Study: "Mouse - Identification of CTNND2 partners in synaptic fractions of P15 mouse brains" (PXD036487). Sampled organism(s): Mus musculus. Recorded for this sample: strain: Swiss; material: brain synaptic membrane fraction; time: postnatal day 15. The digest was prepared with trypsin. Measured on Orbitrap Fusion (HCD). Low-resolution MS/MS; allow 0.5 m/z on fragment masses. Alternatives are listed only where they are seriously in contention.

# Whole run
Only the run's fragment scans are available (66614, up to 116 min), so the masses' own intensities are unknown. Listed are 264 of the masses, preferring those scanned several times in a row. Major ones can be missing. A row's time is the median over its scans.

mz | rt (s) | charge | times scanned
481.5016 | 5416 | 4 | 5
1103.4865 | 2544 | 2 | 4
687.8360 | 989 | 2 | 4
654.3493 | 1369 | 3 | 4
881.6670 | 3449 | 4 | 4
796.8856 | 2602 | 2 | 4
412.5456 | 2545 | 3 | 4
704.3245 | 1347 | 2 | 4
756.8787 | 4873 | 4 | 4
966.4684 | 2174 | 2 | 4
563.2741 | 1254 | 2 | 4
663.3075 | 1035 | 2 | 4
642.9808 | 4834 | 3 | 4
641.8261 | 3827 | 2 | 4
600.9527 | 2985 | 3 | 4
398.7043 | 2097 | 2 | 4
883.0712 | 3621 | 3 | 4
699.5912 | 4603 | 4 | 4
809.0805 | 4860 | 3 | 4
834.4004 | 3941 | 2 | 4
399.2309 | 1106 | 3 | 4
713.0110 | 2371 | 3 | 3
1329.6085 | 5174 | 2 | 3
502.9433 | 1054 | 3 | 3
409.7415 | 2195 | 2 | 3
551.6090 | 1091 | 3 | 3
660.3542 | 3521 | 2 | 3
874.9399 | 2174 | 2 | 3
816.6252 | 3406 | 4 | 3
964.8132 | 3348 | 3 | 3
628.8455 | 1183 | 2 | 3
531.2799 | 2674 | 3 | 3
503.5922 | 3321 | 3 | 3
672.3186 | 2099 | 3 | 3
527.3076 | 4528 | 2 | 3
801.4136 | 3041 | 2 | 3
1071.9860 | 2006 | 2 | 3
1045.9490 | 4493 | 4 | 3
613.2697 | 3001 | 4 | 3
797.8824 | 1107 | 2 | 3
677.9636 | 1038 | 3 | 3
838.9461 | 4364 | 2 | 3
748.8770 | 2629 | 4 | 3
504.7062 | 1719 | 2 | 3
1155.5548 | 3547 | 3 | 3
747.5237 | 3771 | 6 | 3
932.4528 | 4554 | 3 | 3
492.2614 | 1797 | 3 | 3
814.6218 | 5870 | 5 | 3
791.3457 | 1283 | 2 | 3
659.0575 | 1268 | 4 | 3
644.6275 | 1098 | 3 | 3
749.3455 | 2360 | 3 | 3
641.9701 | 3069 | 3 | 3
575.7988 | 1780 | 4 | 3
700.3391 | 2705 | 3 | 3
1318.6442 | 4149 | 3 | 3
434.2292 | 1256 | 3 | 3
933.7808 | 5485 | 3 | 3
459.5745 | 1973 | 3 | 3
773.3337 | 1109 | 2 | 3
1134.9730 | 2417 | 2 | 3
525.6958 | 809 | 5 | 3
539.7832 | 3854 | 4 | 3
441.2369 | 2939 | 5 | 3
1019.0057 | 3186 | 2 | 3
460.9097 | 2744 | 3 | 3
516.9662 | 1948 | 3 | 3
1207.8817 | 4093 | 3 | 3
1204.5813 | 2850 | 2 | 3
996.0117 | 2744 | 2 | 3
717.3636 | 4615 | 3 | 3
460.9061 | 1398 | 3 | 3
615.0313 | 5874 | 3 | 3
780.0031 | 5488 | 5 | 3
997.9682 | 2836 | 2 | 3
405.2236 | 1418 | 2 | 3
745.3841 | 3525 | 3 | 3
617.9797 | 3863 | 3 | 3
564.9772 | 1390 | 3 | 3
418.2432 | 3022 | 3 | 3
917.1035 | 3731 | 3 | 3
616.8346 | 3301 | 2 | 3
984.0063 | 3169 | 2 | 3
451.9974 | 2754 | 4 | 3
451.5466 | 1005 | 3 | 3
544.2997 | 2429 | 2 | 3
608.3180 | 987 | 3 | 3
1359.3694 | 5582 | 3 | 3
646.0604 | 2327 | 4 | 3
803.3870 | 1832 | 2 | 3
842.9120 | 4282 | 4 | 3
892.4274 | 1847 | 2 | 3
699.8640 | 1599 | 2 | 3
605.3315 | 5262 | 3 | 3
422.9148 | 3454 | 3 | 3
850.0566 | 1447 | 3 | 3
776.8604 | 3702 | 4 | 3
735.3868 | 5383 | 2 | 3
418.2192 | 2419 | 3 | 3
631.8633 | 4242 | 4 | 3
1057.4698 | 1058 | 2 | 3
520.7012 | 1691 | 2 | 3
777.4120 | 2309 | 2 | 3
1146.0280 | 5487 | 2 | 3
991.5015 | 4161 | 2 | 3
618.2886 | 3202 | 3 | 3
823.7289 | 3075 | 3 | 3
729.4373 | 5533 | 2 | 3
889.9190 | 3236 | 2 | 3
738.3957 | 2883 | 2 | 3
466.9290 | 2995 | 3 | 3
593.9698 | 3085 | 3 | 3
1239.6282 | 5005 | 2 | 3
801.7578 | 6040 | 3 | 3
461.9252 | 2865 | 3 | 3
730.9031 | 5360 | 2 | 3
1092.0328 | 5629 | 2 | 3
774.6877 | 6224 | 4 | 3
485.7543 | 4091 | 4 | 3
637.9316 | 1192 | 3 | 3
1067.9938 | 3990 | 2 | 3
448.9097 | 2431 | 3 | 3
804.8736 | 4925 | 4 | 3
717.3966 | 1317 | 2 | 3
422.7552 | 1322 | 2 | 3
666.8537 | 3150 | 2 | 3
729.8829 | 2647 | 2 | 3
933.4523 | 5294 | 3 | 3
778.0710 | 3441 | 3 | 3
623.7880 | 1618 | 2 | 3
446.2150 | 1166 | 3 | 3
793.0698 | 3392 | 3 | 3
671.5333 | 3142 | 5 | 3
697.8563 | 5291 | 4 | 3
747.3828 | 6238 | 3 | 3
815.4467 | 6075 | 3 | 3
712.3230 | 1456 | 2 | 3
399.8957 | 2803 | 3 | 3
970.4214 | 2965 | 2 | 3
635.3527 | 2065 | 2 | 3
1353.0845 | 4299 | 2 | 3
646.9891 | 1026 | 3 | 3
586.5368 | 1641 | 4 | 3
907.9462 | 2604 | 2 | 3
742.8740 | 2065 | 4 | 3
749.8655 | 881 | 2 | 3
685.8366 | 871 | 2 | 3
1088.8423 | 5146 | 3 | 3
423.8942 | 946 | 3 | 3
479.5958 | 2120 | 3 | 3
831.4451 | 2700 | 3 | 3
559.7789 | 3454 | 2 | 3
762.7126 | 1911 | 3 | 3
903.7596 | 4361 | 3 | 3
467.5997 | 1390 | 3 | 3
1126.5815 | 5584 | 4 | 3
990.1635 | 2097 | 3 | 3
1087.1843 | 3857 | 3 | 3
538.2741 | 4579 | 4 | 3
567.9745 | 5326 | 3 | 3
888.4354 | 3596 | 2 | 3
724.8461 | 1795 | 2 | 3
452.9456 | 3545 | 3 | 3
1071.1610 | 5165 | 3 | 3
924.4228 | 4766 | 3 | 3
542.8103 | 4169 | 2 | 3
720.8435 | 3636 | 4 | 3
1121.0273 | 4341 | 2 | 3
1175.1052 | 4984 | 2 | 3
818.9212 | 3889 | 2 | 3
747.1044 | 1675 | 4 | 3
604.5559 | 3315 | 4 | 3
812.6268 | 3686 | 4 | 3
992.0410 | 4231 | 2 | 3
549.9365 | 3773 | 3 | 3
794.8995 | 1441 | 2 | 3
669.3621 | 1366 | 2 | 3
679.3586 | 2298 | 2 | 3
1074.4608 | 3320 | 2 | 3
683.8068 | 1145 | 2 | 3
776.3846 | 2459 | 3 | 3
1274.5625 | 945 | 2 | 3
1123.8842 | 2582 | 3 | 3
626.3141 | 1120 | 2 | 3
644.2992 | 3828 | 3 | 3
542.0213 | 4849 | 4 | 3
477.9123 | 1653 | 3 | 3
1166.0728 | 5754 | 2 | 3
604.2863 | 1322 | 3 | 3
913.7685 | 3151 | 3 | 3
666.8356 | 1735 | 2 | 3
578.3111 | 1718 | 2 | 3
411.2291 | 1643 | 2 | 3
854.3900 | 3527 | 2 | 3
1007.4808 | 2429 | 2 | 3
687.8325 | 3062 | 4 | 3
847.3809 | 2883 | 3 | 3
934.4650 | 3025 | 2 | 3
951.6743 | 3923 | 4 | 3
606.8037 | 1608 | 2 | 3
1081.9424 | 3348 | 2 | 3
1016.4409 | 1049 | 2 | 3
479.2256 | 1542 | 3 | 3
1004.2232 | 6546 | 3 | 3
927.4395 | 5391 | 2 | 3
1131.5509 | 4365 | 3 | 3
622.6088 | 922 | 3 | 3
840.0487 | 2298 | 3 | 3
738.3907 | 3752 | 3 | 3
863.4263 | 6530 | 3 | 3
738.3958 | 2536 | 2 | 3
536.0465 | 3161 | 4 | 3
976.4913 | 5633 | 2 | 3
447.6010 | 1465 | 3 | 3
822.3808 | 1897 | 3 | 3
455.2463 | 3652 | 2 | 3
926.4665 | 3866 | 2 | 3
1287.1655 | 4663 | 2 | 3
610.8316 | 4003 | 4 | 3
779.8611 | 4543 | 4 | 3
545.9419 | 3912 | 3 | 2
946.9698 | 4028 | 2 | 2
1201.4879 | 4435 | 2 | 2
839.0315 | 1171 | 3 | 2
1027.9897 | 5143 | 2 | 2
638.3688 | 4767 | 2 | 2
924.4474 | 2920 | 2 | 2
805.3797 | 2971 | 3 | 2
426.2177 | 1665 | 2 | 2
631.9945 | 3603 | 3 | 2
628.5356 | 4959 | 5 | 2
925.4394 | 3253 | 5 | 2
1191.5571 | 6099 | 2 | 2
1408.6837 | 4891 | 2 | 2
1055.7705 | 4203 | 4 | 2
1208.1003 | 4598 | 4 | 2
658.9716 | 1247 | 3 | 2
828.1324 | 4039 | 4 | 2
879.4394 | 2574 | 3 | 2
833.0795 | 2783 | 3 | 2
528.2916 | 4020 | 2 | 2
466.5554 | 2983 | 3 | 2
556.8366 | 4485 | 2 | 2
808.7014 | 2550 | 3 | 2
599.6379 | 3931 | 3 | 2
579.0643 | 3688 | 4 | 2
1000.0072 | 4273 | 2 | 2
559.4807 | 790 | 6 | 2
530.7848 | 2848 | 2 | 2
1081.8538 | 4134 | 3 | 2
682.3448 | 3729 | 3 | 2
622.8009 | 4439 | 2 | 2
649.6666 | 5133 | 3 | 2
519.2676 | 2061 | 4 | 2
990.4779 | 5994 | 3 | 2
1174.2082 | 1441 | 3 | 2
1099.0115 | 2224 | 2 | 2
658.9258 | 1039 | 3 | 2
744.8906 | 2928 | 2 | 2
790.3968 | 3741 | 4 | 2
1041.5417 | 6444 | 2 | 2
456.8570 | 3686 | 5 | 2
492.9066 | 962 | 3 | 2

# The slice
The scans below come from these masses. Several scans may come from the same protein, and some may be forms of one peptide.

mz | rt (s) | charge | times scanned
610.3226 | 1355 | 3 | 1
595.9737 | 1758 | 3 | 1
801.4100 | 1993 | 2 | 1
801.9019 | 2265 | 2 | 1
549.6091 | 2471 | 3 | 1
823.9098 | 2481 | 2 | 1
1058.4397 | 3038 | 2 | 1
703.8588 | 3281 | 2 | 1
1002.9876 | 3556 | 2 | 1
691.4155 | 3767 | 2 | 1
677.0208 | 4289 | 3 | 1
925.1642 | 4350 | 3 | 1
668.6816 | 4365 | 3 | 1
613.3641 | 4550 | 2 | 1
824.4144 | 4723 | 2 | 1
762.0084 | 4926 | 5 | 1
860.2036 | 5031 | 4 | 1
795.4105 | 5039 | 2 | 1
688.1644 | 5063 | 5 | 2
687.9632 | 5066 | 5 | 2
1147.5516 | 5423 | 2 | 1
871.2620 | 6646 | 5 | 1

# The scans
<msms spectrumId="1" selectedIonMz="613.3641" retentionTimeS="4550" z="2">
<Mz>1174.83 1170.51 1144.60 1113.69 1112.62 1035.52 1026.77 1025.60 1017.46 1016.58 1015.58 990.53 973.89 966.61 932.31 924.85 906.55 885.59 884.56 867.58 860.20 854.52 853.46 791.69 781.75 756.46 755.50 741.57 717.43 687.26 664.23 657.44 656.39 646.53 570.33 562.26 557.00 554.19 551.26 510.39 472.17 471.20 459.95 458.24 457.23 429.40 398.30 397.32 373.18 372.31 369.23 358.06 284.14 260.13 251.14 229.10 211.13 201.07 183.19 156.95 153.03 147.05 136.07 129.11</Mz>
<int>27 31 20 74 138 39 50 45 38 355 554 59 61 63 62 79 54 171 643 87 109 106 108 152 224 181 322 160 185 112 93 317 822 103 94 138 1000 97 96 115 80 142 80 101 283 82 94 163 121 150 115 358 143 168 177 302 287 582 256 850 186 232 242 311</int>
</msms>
What each peak is: 147.05 (y1), 260.13 (y2), 656.39 (y6), 755.50 (y7), 884.56 (y8), 1015.58 (y9), 1112.62 (y10), 557.00 (y10 2+), 211.13 (b2), 471.20 (b4), 570.33 (b5), 853.46 (b8), 966.61 (b9), 129.11 (y1-H2O), 183.19 (a2), 657.44 (y6 M+1), 756.46 (y7 M+1), 885.59 (y8 M+1), 1016.58 (y9 M+1), 1113.69 (y10 M+1)
Call: LPMEVPSVILK
Posterior probability: 99%

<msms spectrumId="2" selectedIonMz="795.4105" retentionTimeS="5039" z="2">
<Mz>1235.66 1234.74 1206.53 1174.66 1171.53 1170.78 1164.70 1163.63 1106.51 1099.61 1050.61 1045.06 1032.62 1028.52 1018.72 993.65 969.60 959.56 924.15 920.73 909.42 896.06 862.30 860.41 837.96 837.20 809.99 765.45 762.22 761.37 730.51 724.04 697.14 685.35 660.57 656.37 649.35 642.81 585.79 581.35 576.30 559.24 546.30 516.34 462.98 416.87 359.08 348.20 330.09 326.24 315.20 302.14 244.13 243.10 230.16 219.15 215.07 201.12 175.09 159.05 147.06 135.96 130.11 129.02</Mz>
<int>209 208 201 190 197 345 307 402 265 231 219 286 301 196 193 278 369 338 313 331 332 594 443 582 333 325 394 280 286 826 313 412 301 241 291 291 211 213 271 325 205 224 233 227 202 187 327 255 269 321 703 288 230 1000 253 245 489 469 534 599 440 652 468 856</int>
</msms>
What each peak is: 175.09 (y1), 576.30 (y5), 761.37 (y7), 860.41 (y8), 959.56 (y9), 1106.51 (y10), 1163.63 (y11), 243.10 (b2), 730.51 (b7), 302.14 (y3-NH3), 559.24 (y5-NH3), 215.07 (a2), 159.05 (W immonium), 762.22 (y7 M+1), 1164.70 (y11 M+1)
Call: LEIAGM[+15.9949]VVGQWAGSR
Posterior probability: 99%

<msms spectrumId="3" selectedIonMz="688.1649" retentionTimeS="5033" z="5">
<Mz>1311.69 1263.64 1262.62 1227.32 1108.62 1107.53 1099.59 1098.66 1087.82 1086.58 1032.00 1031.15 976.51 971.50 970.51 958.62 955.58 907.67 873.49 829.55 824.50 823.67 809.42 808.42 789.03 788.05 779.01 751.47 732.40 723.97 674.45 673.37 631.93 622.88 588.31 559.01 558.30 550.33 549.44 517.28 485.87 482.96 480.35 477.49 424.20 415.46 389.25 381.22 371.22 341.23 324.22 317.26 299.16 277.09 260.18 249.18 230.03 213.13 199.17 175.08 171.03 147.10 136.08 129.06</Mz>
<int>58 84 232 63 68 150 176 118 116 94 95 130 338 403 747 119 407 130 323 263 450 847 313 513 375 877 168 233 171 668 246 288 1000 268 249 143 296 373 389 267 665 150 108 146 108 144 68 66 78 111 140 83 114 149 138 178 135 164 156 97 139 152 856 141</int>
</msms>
What each peak is: 147.10 (y1), 260.18 (y2), 389.25 (y3), 517.28 (y4), 873.49 (y7), 970.51 (y8), 485.87 (y8 2+), 1099.59 (y9), 558.30 (b9 2+), 723.97 (b12 2+), 788.05 (b13 2+), 823.67 (b14 2+), 549.44 (b14 3+), 129.06 (y1-H2O), 371.22 (y3-H2O), 907.67 (b16-H2O 2+), 199.17 (a2), 631.93 (b10 2+ or y10 2+), 1031.15 (y18 2+ or b18 2+), 1087.82 (b19 2+ or y19 2+), 1262.62 (y10 or b10), 136.08 (Y immonium), 971.50 (y8 M+1)
Call: ILHRHELDTFLAQAVSTQLYEPDQLQELK as its M+1 isotope
Posterior probability: 99%

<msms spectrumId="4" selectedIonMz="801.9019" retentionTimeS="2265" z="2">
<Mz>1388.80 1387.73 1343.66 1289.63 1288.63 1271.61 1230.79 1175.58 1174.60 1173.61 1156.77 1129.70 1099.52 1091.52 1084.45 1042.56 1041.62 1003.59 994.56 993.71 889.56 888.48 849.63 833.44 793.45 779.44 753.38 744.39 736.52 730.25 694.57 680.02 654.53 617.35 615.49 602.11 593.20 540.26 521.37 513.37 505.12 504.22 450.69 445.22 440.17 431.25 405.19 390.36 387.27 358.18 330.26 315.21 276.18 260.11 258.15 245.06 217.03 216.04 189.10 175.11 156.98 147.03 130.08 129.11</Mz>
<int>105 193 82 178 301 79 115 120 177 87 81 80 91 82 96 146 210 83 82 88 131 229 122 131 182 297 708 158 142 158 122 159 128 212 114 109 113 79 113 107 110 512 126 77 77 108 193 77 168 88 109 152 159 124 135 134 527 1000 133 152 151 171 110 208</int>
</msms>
What each peak is: 147.03 (y1), 276.18 (y2), 405.19 (y3), 504.22 (y4), 617.35 (y5), 888.48 (y8), 445.22 (y8 2+), 1003.59 (y9), 1174.60 (y11), 1288.63 (y12), 1387.73 (y13), 694.57 (y13 2+), 216.04 (b2), 315.21 (b3), 1099.52 (b11), 129.11 (y1-H2O), 258.15 (y2-H2O), 1271.61 (y12-NH3), 505.12 (y4 M+1), 889.56 (y8 M+1), 1175.58 (y11 M+1), 1289.63 (y12 M+1), 1388.80 (y13 M+1)
Call: SQVNGNN[+0.9840]GTLIVEEK
Posterior probability: 90%
Other candidates: SQVN[+0.9840]GNNGTLIVEEK, 5%
The peaks do not settle the modification site.

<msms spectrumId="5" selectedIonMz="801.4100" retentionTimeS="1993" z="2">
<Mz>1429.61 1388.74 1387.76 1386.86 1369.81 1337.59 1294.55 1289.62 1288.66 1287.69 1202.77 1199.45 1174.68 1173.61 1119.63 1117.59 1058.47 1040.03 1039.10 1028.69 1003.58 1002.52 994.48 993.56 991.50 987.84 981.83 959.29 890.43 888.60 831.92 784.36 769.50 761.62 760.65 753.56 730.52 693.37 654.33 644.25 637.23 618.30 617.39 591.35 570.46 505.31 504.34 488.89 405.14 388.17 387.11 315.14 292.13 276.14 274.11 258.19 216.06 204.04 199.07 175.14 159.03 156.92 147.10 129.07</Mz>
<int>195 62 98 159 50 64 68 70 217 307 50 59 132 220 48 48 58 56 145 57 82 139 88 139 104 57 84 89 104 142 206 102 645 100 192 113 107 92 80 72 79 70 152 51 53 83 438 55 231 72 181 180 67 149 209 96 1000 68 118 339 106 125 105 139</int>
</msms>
Relative to scan 4, the neutral mass is about 0.98 Da lighter. Recurring here: that scan's b2, b3, y1, y2, y3, y4, y5 and y8.
What each peak is: 147.10 (y1), 276.14 (y2), 405.14 (y3), 504.34 (y4), 617.39 (y5), 730.52 (y6), 888.60 (y8), 1002.52 (y9), 1173.61 (y11), 1287.69 (y12), 644.25 (y12 2+), 1386.86 (y13), 216.06 (b2), 315.14 (b3), 129.07 (y1-H2O), 258.19 (y2-H2O), 387.11 (y3-H2O), 1369.81 (y13-NH3), 199.07 (b2-NH3), 505.31 (y4 M+1), 618.30 (y5 M+1), 1003.58 (y9 M+1), 1174.68 (y11 M+1), 1288.66 (y12 M+1), 1387.76 (y13 M+1)
Call: SQVNGNNGTLIVEEK
Posterior probability: 99%

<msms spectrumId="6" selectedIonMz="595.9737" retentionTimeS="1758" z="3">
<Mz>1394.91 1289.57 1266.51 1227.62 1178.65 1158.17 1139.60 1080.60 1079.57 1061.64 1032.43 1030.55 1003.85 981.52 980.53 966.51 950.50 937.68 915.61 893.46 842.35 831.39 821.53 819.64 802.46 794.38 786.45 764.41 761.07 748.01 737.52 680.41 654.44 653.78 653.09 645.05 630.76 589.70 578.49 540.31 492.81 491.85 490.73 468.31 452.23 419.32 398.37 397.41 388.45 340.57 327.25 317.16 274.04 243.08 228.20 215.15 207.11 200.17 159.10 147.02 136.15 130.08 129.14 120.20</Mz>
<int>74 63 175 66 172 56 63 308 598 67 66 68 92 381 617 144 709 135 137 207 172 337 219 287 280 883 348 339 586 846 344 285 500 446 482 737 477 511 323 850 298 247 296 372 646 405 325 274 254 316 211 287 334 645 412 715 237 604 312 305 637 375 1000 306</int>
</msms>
What each peak is: 147.02 (y1), 680.41 (y7), 737.52 (y8), 794.38 (y9), 980.53 (y11), 490.73 (y11 2+), 1079.57 (y12), 540.31 (y12 2+), 1178.65 (y13), 589.70 (y13 2+), 653.78 (y14 2+), 748.01 (y16 2+), 821.53 (y17 2+), 630.76 (b14 2+), 129.14 (y1-H2O), 1061.64 (y12-H2O), 1289.57 (y14-NH3), 1032.43 (b11-NH3), 893.46 (y10 or b9), 120.20 (F immonium), 981.52 (y11 M+1), 1080.60 (y12 M+1)
Call: GSFGMQVVSVGGPGKGHGK
Posterior probability: 99%

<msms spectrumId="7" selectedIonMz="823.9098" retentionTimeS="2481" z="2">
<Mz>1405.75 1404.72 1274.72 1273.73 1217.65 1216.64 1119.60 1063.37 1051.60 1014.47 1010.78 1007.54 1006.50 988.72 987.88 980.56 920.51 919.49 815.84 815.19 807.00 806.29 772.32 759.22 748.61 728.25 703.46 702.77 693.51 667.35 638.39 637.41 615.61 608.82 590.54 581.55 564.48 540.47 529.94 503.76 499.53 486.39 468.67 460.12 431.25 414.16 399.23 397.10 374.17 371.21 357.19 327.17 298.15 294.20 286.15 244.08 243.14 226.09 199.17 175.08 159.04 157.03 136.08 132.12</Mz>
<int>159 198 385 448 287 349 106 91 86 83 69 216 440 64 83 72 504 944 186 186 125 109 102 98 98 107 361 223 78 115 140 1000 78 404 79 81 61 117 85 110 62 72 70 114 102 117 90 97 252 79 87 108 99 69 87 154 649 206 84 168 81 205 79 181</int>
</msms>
What each peak is: 175.08 (y1), 637.41 (y5), 919.49 (y8), 1006.50 (y9), 503.76 (y9 2+), 1119.60 (y10), 1216.64 (y11), 608.82 (y11 2+), 1273.73 (y12), 1404.72 (y13), 702.77 (y13 2+), 243.14 (b2), 374.17 (b3), 431.25 (b4), 728.25 (b7), 693.51 (b13 2+), 157.03 (y1-H2O), 226.09 (b2-NH3), 357.19 (b3-NH3), 414.16 (b4-NH3), 815.19 (precursor-H2O 2+), 638.39 (y5 M+1), 920.51 (y8 M+1), 1007.54 (y9 M+1), 1217.65 (y11 M+1), 1274.72 (y12 M+1), 1405.75 (y13 M+1)
Call: NQMGPISPGKPMFSR
Posterior probability: 99%

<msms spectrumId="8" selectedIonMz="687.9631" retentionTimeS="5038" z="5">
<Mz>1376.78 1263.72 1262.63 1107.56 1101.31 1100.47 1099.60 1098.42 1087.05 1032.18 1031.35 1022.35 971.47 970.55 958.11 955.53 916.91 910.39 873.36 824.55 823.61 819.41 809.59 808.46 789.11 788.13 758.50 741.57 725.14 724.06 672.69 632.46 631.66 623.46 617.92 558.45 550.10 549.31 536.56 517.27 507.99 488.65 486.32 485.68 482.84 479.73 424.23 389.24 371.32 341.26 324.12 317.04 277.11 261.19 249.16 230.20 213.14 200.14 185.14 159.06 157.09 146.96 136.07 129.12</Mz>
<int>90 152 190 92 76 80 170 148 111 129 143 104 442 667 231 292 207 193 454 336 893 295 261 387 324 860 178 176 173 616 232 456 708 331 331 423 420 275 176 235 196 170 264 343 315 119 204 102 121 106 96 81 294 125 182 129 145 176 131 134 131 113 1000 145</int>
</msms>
What each peak is: 146.96 (y1), 389.24 (y3), 517.27 (y4), 758.50 (y6), 873.36 (y7), 970.55 (y8), 485.68 (y8 2+), 1099.60 (y9), 507.99 (b8 2+), 558.45 (b9 2+), 724.06 (b12 2+), 788.13 (b13 2+), 823.61 (b14 2+), 916.91 (b16 2+), 129.12 (y1-H2O), 958.11 (b17-H2O 2+), 631.66 (b10 2+ or y10 2+), 1031.35 (y18 2+ or b18 2+), 1262.63 (y10 or b10), 136.07 (Y immonium), 971.47 (y8 M+1), 1100.47 (y9 M+1)
Call: ILHRHELDTFLAQAVSTQLYEPDQLQELK
Posterior probability: 99%

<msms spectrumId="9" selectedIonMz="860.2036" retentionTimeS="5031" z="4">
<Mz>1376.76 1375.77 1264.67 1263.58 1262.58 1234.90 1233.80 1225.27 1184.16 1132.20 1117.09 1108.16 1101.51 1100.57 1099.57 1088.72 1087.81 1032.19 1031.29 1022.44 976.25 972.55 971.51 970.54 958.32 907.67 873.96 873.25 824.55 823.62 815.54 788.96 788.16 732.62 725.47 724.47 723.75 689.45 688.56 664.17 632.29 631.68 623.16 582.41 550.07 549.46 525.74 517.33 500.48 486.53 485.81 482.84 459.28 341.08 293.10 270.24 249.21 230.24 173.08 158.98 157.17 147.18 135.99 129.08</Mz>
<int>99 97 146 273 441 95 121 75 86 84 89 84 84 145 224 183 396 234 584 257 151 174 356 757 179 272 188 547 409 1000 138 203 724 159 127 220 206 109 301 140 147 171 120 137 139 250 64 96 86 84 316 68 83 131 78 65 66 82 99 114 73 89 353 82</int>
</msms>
What each peak is: 147.18 (y1), 517.33 (y4), 970.54 (y8), 485.81 (y8 2+), 1099.57 (y9), 788.16 (b13 2+), 823.62 (b14 2+), 582.41 (b15 3+), 1233.80 (b21 2+), 129.08 (y1-H2O), 907.67 (b16-H2O 2+), 549.46 (b14 3+ or b9-H2O 2+), 631.68 (b10 2+ or y10 2+), 688.56 (b11 2+ or y11 2+), 873.25 (b15 2+ or y7), 1031.29 (y18 2+ or b18 2+), 1087.81 (b19 2+ or y19 2+), 1262.58 (y10 or b10), 1375.77 (y11 or b11), 135.99 (Y immonium), 971.51 (y8 M+1), 1100.57 (y9 M+1)
Call: ILHRHELDTFLAQAVSTQLYEPDQLQELK as its M+2 isotope
Posterior probability: 95%

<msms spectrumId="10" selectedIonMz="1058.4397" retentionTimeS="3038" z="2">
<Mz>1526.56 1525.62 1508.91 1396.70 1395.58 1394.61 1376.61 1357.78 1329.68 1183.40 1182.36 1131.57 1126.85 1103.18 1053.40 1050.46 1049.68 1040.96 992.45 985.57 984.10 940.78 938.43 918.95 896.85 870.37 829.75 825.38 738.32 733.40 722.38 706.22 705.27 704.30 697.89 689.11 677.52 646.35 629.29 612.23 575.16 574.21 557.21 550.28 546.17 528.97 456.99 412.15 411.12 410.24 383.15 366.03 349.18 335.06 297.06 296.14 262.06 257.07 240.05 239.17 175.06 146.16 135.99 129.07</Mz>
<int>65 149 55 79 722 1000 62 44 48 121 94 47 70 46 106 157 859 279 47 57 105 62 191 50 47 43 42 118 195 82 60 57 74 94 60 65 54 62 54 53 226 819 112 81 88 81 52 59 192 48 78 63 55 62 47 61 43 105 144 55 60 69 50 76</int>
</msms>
What each peak is: 175.06 (y1), 262.06 (y2), 349.18 (y3), 550.28 (y5), 738.32 (y7), 825.38 (y8), 938.43 (y9), 1053.40 (y10), 1182.36 (y11), 1394.61 (y13), 697.89 (y13 2+), 1525.62 (y14), 257.07 (b2), 722.38 (b6), 1376.61 (y13-H2O), 239.17 (b2-H2O), 240.05 (b2-NH3), 296.14 (b3-H2O), 410.24 (b4-H2O), 411.12 (b4-NH3), 574.21 (b5-NH3), 704.30 (b6-H2O), 1049.68 (precursor-H2O 2+), 135.99 (Y immonium), 412.15 (b4-NH3 M+1), 575.16 (b5-NH3 M+1), 1395.58 (y13 M+1), 1526.56 (y14 M+1)
Call: QQGNYMPDEDLSGMNSSSR
Posterior probability: 99%

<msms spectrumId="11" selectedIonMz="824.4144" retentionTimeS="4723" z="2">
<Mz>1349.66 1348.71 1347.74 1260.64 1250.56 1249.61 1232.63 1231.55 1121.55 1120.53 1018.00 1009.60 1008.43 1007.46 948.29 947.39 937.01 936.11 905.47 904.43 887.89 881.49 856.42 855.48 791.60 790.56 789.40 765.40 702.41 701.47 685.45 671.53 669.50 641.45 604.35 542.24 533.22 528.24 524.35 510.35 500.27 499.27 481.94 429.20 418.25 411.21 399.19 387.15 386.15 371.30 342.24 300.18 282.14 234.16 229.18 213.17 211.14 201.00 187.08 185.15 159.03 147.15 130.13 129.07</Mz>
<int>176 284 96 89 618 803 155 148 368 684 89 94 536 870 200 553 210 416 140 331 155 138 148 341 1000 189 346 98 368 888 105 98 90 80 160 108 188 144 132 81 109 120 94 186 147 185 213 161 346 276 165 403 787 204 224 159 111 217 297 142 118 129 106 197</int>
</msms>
What each peak is: 147.15 (y1), 234.16 (y2), 418.25 (y4), 533.22 (y5), 604.35 (y6), 789.40 (y8), 904.43 (y9), 1007.46 (y10), 1120.53 (y11), 1249.61 (y12), 1348.71 (y13), 187.08 (b2), 300.18 (b3), 399.19 (b4), 528.24 (b5), 641.45 (b6), 129.07 (y1-H2O), 1231.55 (y12-H2O), 282.14 (b3-H2O), 510.35 (b5-H2O), 159.03 (a2), 371.30 (a4), 790.56 (y8 M+1), 905.47 (y9 M+1), 1008.43 (y10 M+1), 1121.55 (y11 M+1), 1250.56 (y12 M+1), 1349.66 (y13 M+1)
Call: VSLVELCDGQADLASK
Posterior probability: 99%

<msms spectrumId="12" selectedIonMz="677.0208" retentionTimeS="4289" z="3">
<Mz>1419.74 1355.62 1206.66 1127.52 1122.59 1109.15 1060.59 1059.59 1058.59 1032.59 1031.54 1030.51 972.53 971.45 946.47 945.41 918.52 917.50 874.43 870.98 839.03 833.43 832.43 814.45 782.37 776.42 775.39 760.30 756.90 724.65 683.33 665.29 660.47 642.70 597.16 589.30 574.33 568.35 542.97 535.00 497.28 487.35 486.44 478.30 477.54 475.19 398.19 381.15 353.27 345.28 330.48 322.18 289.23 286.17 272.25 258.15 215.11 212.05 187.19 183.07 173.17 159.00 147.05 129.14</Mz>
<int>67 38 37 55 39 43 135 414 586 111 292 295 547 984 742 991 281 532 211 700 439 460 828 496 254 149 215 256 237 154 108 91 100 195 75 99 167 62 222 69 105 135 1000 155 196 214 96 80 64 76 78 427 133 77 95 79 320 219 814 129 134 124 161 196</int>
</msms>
What each peak is: 147.05 (y1), 289.23 (y3), 475.19 (y5), 574.33 (y6), 760.30 (y8), 381.15 (y8 2+), 874.43 (y9), 971.45 (y10), 486.44 (y10 2+), 542.97 (y11 2+), 589.30 (b4), 660.47 (b5), 775.39 (b6), 832.43 (b7), 945.41 (b8), 1058.59 (b9), 870.98 (b16 2+), 814.45 (b7-H2O), 917.50 (a8), 159.00 (W immonium), 833.43 (b7 M+1), 946.47 (b8 M+1), 972.53 (y10 M+1), 1059.59 (b9 M+1)
Call: RVWFADGILPNGEVADAAK
Posterior probability: 99%

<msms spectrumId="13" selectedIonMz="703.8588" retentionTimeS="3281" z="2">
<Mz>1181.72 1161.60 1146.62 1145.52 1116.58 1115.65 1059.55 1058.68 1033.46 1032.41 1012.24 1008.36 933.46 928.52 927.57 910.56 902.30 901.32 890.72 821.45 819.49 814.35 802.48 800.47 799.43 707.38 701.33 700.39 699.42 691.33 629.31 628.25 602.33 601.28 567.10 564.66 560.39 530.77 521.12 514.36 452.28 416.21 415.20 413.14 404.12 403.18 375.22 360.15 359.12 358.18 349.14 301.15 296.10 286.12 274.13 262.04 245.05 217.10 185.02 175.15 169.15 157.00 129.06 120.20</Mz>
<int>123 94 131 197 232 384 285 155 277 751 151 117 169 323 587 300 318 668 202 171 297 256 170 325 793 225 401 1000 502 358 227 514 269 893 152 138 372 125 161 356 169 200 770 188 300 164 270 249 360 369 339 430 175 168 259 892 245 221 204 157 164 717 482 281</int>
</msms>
Compared with scan 6, the neutral mass is about 379.20 Da lighter. Shifted by that mass: that scan's y7 to 301.15 (y3 here), y8 to 358.18 (y4 here), y9 to 415.20 (y5 here), y11 to 601.28 (y7 here), y12 to 700.39 (y8 here).
What each peak is: 301.15 (y3), 358.18 (y4), 415.20 (y5), 514.36 (y6), 601.28 (y7), 700.39 (y8), 799.43 (y9), 927.57 (y10), 1058.68 (y11), 1115.65 (y12), 349.14 (b4), 707.38 (b7), 129.06 (y1-H2O), 274.13 (b3-H2O), 120.20 (F immonium), 416.21 (y5 M+1), 602.33 (y7 M+1), 701.33 (y8 M+1), 800.47 (y9 M+1), 928.52 (y10 M+1), 1116.58 (y12 M+1)
Call: GSFGMQVVSVGGPGK
Posterior probability: 99%

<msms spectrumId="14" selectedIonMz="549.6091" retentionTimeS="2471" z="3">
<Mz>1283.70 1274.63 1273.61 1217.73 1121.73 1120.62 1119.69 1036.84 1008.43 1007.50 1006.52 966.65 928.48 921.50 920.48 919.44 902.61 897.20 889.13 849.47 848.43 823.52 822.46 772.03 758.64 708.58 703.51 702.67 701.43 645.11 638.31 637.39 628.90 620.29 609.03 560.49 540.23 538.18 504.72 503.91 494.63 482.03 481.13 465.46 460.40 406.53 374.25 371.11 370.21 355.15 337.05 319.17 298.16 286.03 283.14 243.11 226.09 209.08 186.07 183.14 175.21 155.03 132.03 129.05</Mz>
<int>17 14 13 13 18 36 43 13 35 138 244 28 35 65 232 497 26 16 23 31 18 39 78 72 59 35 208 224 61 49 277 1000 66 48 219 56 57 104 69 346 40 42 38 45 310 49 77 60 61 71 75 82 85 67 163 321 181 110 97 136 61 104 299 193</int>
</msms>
The same neutral mass as scan 7, at another charge and at about the same time. Recurring here: scan 7's y1, y8, y9, y9 2+, y10, y11 2+, y12 and y13 2+.
What each peak is: 175.21 (y1), 540.23 (y4), 319.17 (y5 2+), 822.46 (y7), 919.44 (y8), 460.40 (y8 2+), 1006.52 (y9), 503.91 (y9 2+), 1119.69 (y10), 560.49 (y10 2+), 609.03 (y11 2+), 1273.61 (y12), 702.67 (y13 2+), 243.11 (b2), 374.25 (b3), 226.09 (b2-NH3), 637.39 (y5 or y12 2+), 823.52 (y7 M+1), 920.48 (y8 M+1), 1007.50 (y9 M+1), 1120.62 (y10 M+1)
Call: NQMGPISPGKPMFSR
Posterior probability: 99%

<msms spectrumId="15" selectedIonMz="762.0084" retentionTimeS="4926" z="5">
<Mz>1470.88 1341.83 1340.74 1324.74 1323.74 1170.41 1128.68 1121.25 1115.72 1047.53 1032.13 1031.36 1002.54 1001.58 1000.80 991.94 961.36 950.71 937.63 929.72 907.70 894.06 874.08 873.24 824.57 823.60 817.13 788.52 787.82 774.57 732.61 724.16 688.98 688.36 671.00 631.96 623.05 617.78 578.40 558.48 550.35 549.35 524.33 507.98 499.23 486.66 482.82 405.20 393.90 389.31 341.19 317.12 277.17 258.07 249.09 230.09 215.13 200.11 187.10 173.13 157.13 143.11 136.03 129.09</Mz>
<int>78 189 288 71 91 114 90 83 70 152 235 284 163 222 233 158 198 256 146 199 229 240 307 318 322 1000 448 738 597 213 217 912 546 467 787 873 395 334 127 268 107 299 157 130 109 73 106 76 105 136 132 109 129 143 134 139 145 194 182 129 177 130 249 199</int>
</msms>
Relative to scan 8, the neutral mass is about 370.23 Da heavier. Recurring here: that scan's b8 2+, b9 2+, b12 2+ and b14 2+. Moved by the same mass, divided by the ion's charge: scan 8's y6 to 1128.68 (y9 here), y8 to 1340.74 (y11 here), y8 2+ to 671.00 (y11 2+ here).
What each peak is: 389.31 (y3), 1000.80 (y8), 1128.68 (y9), 1340.74 (y11), 671.00 (y11 2+), 817.13 (y13 2+), 937.63 (y15 2+), 393.90 (b6 2+), 507.98 (b8 2+), 1115.72 (b9), 558.48 (b9 2+), 631.96 (b10 2+), 724.16 (b12 2+), 823.60 (b14 2+), 873.24 (b15 2+), 129.09 (y1-H2O), 258.07 (y2-H2O), 1323.74 (y11-NH3), 907.70 (b16-H2O 2+), 688.36 (b11 2+ or y17 3+), 787.82 (y20 3+ or b13 2+), 1031.36 (b18 2+ or y17 2+), 136.03 (Y immonium), 1324.74 (y11-NH3 M+1), 1341.83 (y11 M+1)
Call: ILHRHELDTFLAQAVSTQLYEPDQLQELKIEK
Posterior probability: 99%

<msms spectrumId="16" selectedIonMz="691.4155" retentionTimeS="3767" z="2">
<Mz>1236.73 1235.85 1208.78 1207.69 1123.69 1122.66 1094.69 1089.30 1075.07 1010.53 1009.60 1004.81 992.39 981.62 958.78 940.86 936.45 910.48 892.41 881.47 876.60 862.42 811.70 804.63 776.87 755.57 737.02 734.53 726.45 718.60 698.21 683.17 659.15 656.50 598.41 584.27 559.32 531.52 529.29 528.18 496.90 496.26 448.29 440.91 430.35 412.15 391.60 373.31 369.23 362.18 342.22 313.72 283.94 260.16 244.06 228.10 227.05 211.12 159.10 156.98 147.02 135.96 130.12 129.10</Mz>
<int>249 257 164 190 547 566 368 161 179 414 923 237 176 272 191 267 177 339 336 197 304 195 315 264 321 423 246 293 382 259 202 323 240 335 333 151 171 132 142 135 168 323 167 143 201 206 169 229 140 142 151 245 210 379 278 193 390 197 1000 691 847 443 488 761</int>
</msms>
Against scan 1, this peptide measures about 156.10 Da heavier. Recurring here: scan 1's y1, y2, y6 and y7. Moved by the same mass: scan 1's b5 to 726.45 (b6 here), b8 to 1009.60 (b9 here), b9 to 1122.66 (b10 here).
What each peak is: 147.02 (y1), 260.16 (y2), 373.31 (y3), 559.32 (y5), 656.50 (y6), 755.57 (y7), 726.45 (b6), 910.48 (b8), 1009.60 (b9), 1122.66 (b10), 1235.85 (b11), 129.10 (a1), 981.62 (a9), 1010.53 (b9 M+1), 1236.73 (b11 M+1)
Call: RLPMEVPSVILK
Posterior probability: 99%

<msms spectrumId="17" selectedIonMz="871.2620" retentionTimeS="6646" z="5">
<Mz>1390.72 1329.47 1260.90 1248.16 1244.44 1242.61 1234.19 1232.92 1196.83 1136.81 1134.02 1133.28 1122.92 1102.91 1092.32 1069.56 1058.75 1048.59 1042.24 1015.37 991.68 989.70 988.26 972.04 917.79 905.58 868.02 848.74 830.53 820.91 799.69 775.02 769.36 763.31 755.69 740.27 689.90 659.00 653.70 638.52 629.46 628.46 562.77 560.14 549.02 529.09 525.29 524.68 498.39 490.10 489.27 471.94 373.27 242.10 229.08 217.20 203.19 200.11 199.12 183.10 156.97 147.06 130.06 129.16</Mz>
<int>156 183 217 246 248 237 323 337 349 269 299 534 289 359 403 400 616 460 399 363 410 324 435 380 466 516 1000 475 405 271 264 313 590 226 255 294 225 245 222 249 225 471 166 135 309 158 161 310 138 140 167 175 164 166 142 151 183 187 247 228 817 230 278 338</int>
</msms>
What each peak is: 147.06 (y1), 628.46 (y6), 991.68 (y9), 489.27 (b8 2+), 1133.28 (b20 2+), 1260.90 (b23 2+), 242.10 (y2-H2O), 129.16 (a1 or y1-H2O), 524.68 (b9 2+ or y10 2+), 848.74 (b15 2+ or y23 3+), 1048.59 (y10 or b9), 629.46 (y6 M+1)
Call: RMNFPIFAALLGNHILPDEDLAAFHWSLLGPEHPLASLK as its M+1 isotope
Posterior probability: 50%
Other candidates: RMNFPIFAALLGN[+0.9840]HILPDEDLAAFHWSLLGPEHPLASLK, 10%
A deamidated peptide is hard to tell from a heavier isotope of the unmodified one.

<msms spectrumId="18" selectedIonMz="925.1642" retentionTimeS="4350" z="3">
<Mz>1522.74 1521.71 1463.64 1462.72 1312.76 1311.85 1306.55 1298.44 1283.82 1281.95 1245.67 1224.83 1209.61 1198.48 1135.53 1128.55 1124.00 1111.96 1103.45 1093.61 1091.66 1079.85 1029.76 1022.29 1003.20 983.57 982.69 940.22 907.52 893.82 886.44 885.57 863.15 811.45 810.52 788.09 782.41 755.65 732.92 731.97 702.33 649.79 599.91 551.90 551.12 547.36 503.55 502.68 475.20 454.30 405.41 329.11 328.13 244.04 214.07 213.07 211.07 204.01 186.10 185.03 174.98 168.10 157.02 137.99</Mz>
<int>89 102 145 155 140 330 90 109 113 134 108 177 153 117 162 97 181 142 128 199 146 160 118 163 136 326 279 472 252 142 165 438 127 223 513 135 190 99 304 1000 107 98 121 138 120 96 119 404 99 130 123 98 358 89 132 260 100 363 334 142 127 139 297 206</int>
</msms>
What each peak is: 174.98 (y1), 1462.72 (y16), 731.97 (y16 2+), 885.57 (y19 2+), 982.69 (y21 2+), 810.52 (b8), 907.52 (b9), 454.30 (b9 2+), 502.68 (b10 2+), 1311.85 (b13), 1283.82 (a13), 811.45 (b8 M+1), 1312.76 (b13 M+1), 1463.64 (y16 M+1)
Call: ITR[+14.0157]GSAPLPPPPLPPAAFGAYSGGAGPSR
Posterior probability: 30%

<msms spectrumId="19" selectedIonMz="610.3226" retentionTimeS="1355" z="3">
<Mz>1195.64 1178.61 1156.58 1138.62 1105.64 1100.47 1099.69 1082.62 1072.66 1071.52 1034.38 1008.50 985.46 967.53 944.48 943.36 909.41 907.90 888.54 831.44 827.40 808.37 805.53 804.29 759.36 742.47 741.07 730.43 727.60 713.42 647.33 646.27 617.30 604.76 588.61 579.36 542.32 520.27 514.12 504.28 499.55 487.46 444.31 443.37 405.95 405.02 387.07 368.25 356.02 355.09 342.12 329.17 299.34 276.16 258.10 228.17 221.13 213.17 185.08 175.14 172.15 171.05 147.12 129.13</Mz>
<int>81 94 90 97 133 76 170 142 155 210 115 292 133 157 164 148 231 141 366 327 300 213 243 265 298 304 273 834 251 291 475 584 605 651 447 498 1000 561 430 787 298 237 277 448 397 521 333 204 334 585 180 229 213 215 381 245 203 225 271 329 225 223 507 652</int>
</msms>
Relative to scan 5, the neutral mass is about 227.14 Da heavier. Shared peaks include scan 5's y1, y2, y4, y5, y6 and y8. Moved by the same mass: that scan's b2 to 443.37 (b4 here), b3 to 542.32 (b5 here).
What each peak is: 147.12 (y1), 276.16 (y2), 504.28 (y4), 617.30 (y5), 730.43 (y6), 831.44 (y7), 888.54 (y8), 228.17 (b2), 443.37 (b4), 542.32 (b5), 329.17 (b6 2+), 827.40 (b8), 129.13 (y1-H2O), 1156.58 (y11-NH3)
Call: ARSQVNGNNGTLIVEEK
Posterior probability: 99%

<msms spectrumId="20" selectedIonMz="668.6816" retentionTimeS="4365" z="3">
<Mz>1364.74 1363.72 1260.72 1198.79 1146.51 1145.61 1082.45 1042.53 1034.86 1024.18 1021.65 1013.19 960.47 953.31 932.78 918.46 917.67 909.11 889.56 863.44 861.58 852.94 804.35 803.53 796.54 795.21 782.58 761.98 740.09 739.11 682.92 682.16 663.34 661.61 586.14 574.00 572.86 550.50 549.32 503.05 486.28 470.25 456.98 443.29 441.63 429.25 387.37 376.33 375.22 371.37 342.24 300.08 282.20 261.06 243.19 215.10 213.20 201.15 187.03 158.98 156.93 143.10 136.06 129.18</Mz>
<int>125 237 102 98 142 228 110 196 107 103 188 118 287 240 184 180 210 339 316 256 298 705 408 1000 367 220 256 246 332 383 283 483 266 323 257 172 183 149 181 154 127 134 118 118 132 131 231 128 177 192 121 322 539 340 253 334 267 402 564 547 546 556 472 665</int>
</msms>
Relative to scan 11, the neutral mass is about 356.21 Da heavier. Shared peaks include that scan's b2 and b3. Shifted by that mass: that scan's y1 to 503.05 (y4 here), y5 to 889.56 (y8 here), y6 to 960.47 (y9 here), y8 to 1145.61 (y11 here), y9 to 1260.72 (y12 here).
What each peak is: 375.22 (y3), 503.05 (y4), 661.61 (y6), 889.56 (y8), 960.47 (y9), 1145.61 (y11), 1260.72 (y12), 1363.72 (y13), 682.16 (y13 2+), 739.11 (y14 2+), 803.53 (y15 2+), 852.94 (y16 2+), 953.31 (y18 2+), 187.03 (b2), 300.08 (b3), 129.18 (y1-H2O), 486.28 (y4-NH3), 282.20 (b3-H2O), 549.32 (b11-H2O 2+), 158.98 (a2), 1146.51 (y11 M+1), 1364.74 (y13 M+1)
Call: VSLVELCDGQADLASKVEK
Posterior probability: 99%

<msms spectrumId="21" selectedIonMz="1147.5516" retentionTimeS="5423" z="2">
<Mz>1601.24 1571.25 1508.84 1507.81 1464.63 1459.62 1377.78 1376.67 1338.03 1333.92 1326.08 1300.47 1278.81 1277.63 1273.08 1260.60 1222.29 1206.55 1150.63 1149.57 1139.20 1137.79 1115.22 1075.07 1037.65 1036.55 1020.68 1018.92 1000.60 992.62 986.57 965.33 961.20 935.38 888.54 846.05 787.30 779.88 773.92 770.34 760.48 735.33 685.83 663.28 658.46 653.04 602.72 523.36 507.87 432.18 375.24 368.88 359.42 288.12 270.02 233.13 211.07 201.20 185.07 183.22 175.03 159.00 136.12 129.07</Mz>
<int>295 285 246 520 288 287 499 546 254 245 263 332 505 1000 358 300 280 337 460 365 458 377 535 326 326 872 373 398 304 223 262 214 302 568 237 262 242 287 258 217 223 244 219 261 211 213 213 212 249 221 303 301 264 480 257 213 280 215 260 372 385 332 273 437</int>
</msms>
What each peak is: 375.24 (y3), 735.33 (y6), 935.38 (y8), 1036.55 (y9), 1149.57 (y10), 1277.63 (y11), 1376.67 (y12), 1507.81 (y13), 787.30 (b8), 1260.60 (y11-NH3), 770.34 (b8-NH3), 175.03 (b2 or y1), 270.02 (b3-H2O or y2-H2O), 288.12 (b3 or y2), 1037.65 (y9 M+1), 1278.81 (y11 M+1), 1377.78 (y12 M+1), 1508.84 (y13 M+1)
Call: SSIVEDGVMVQITAENMDSLR
Posterior probability: 95%

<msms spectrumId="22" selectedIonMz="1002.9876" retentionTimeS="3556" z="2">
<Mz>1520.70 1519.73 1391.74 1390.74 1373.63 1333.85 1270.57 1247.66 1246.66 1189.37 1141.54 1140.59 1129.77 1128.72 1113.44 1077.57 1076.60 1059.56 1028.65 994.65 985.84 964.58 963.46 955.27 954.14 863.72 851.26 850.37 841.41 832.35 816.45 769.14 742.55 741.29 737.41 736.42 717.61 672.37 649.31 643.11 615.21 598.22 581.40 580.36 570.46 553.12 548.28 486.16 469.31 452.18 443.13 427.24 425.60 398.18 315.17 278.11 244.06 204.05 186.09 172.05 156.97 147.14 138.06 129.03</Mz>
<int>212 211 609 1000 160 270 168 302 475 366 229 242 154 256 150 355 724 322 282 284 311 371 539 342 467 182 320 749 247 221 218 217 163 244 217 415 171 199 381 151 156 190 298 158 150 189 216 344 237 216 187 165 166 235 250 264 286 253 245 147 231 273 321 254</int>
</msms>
What each peak is: 147.14 (y1), 278.11 (y2), 548.28 (y5), 649.31 (y6), 736.42 (y7), 850.37 (y8), 963.46 (y9), 1076.60 (y10), 1246.66 (y12), 1333.85 (y13), 1390.74 (y14), 1519.73 (y15), 172.05 (b2), 486.16 (b5), 615.21 (b6), 672.37 (b7), 129.03 (y1-H2O), 832.35 (y8-H2O), 1059.56 (y10-NH3), 1373.63 (y14-NH3), 398.18 (b4-NH3), 598.22 (b6-NH3), 741.29 (b8-H2O), 737.41 (y7 M+1), 851.26 (y8 M+1), 964.58 (y9 M+1), 1077.57 (y10 M+1), 1247.66 (y12 M+1), 1391.74 (y14 M+1), 1520.70 (y15 M+1)
Call: GNENAEGSGLLLNSTGNVMK
Posterior probability: 99%

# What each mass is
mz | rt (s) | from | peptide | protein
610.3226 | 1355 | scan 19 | ARSQVNGNNGTLIVEEK | Fam120c
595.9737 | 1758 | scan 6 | GSFGMQVVSVGGPGKGHGK | Fam120c
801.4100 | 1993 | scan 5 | SQVNGNNGTLIVEEK | Fam120c
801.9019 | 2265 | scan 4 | SQVNGNN[+0.9840]GTLIVEEK (site uncertain) | Fam120c
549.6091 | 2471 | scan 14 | NQMGPISPGKPMFSR | Fam120c
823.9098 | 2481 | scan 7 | NQMGPISPGKPMFSR | Fam120c
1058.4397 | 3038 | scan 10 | QQGNYMPDEDLSGMNSSSR | Zfyve9
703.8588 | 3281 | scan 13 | GSFGMQVVSVGGPGK | Fam120c
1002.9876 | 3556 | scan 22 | GNENAEGSGLLLNSTGNVMK | Zfyve9
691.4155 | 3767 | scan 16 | RLPMEVPSVILK | Fam120c
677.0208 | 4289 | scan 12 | RVWFADGILPNGEVADAAK | Zfyve9
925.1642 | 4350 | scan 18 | ITR[+14.0157]GSAPLPPPPLPPAAFGAYSGGAGPSR (only a guess) | Fam120c, if the peptide is right
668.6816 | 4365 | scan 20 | VSLVELCDGQADLASKVEK | Fam120c
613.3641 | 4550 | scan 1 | LPMEVPSVILK | Fam120c
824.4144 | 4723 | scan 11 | VSLVELCDGQADLASK | Fam120c
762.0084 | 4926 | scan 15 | ILHRHELDTFLAQAVSTQLYEPDQLQELKIEK | Fam120c
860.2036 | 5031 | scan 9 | ILHRHELDTFLAQAVSTQLYEPDQLQELK as its M+2 isotope | Fam120c
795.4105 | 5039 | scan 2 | LEIAGM[+15.9949]VVGQWAGSR | Fam120c
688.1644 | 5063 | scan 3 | ILHRHELDTFLAQAVSTQLYEPDQLQELK as its M+1 isotope | Fam120c
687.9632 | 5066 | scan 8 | ILHRHELDTFLAQAVSTQLYEPDQLQELK | Fam120c
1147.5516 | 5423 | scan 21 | SSIVEDGVMVQITAENMDSLR | Zfyve9
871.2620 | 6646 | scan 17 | RMNFPIFAALLGNHILPDEDLAAFHWSLLGPEHPLASLK as its M+1 isotope (uncertain) | Fam120c, if the peptide is right

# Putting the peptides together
- Scans 1, 2, 3, 4, 5, 6, 7, 8, 9, 11, 13, 14, 15, 16, 19 and 20: 12 peptides of Constitutive coactivator of PPAR-gamma-like protein 2 (Fam120c, Q8C3F2). These scans cover residues 430-444, 678-689, 776-807, 865-883, 953-967, 973-991 and 1024-1040 of its 1091 residues. Scans 17 and 18 may belong here too.
- Scans 10, 12, 21 and 22: 4 peptides of Zinc finger FYVE domain-containing protein (Zfyve9, A2A8R0). These scans cover residues 279-297, 497-516, 799-817 and 1191-1211 of its 1397 residues.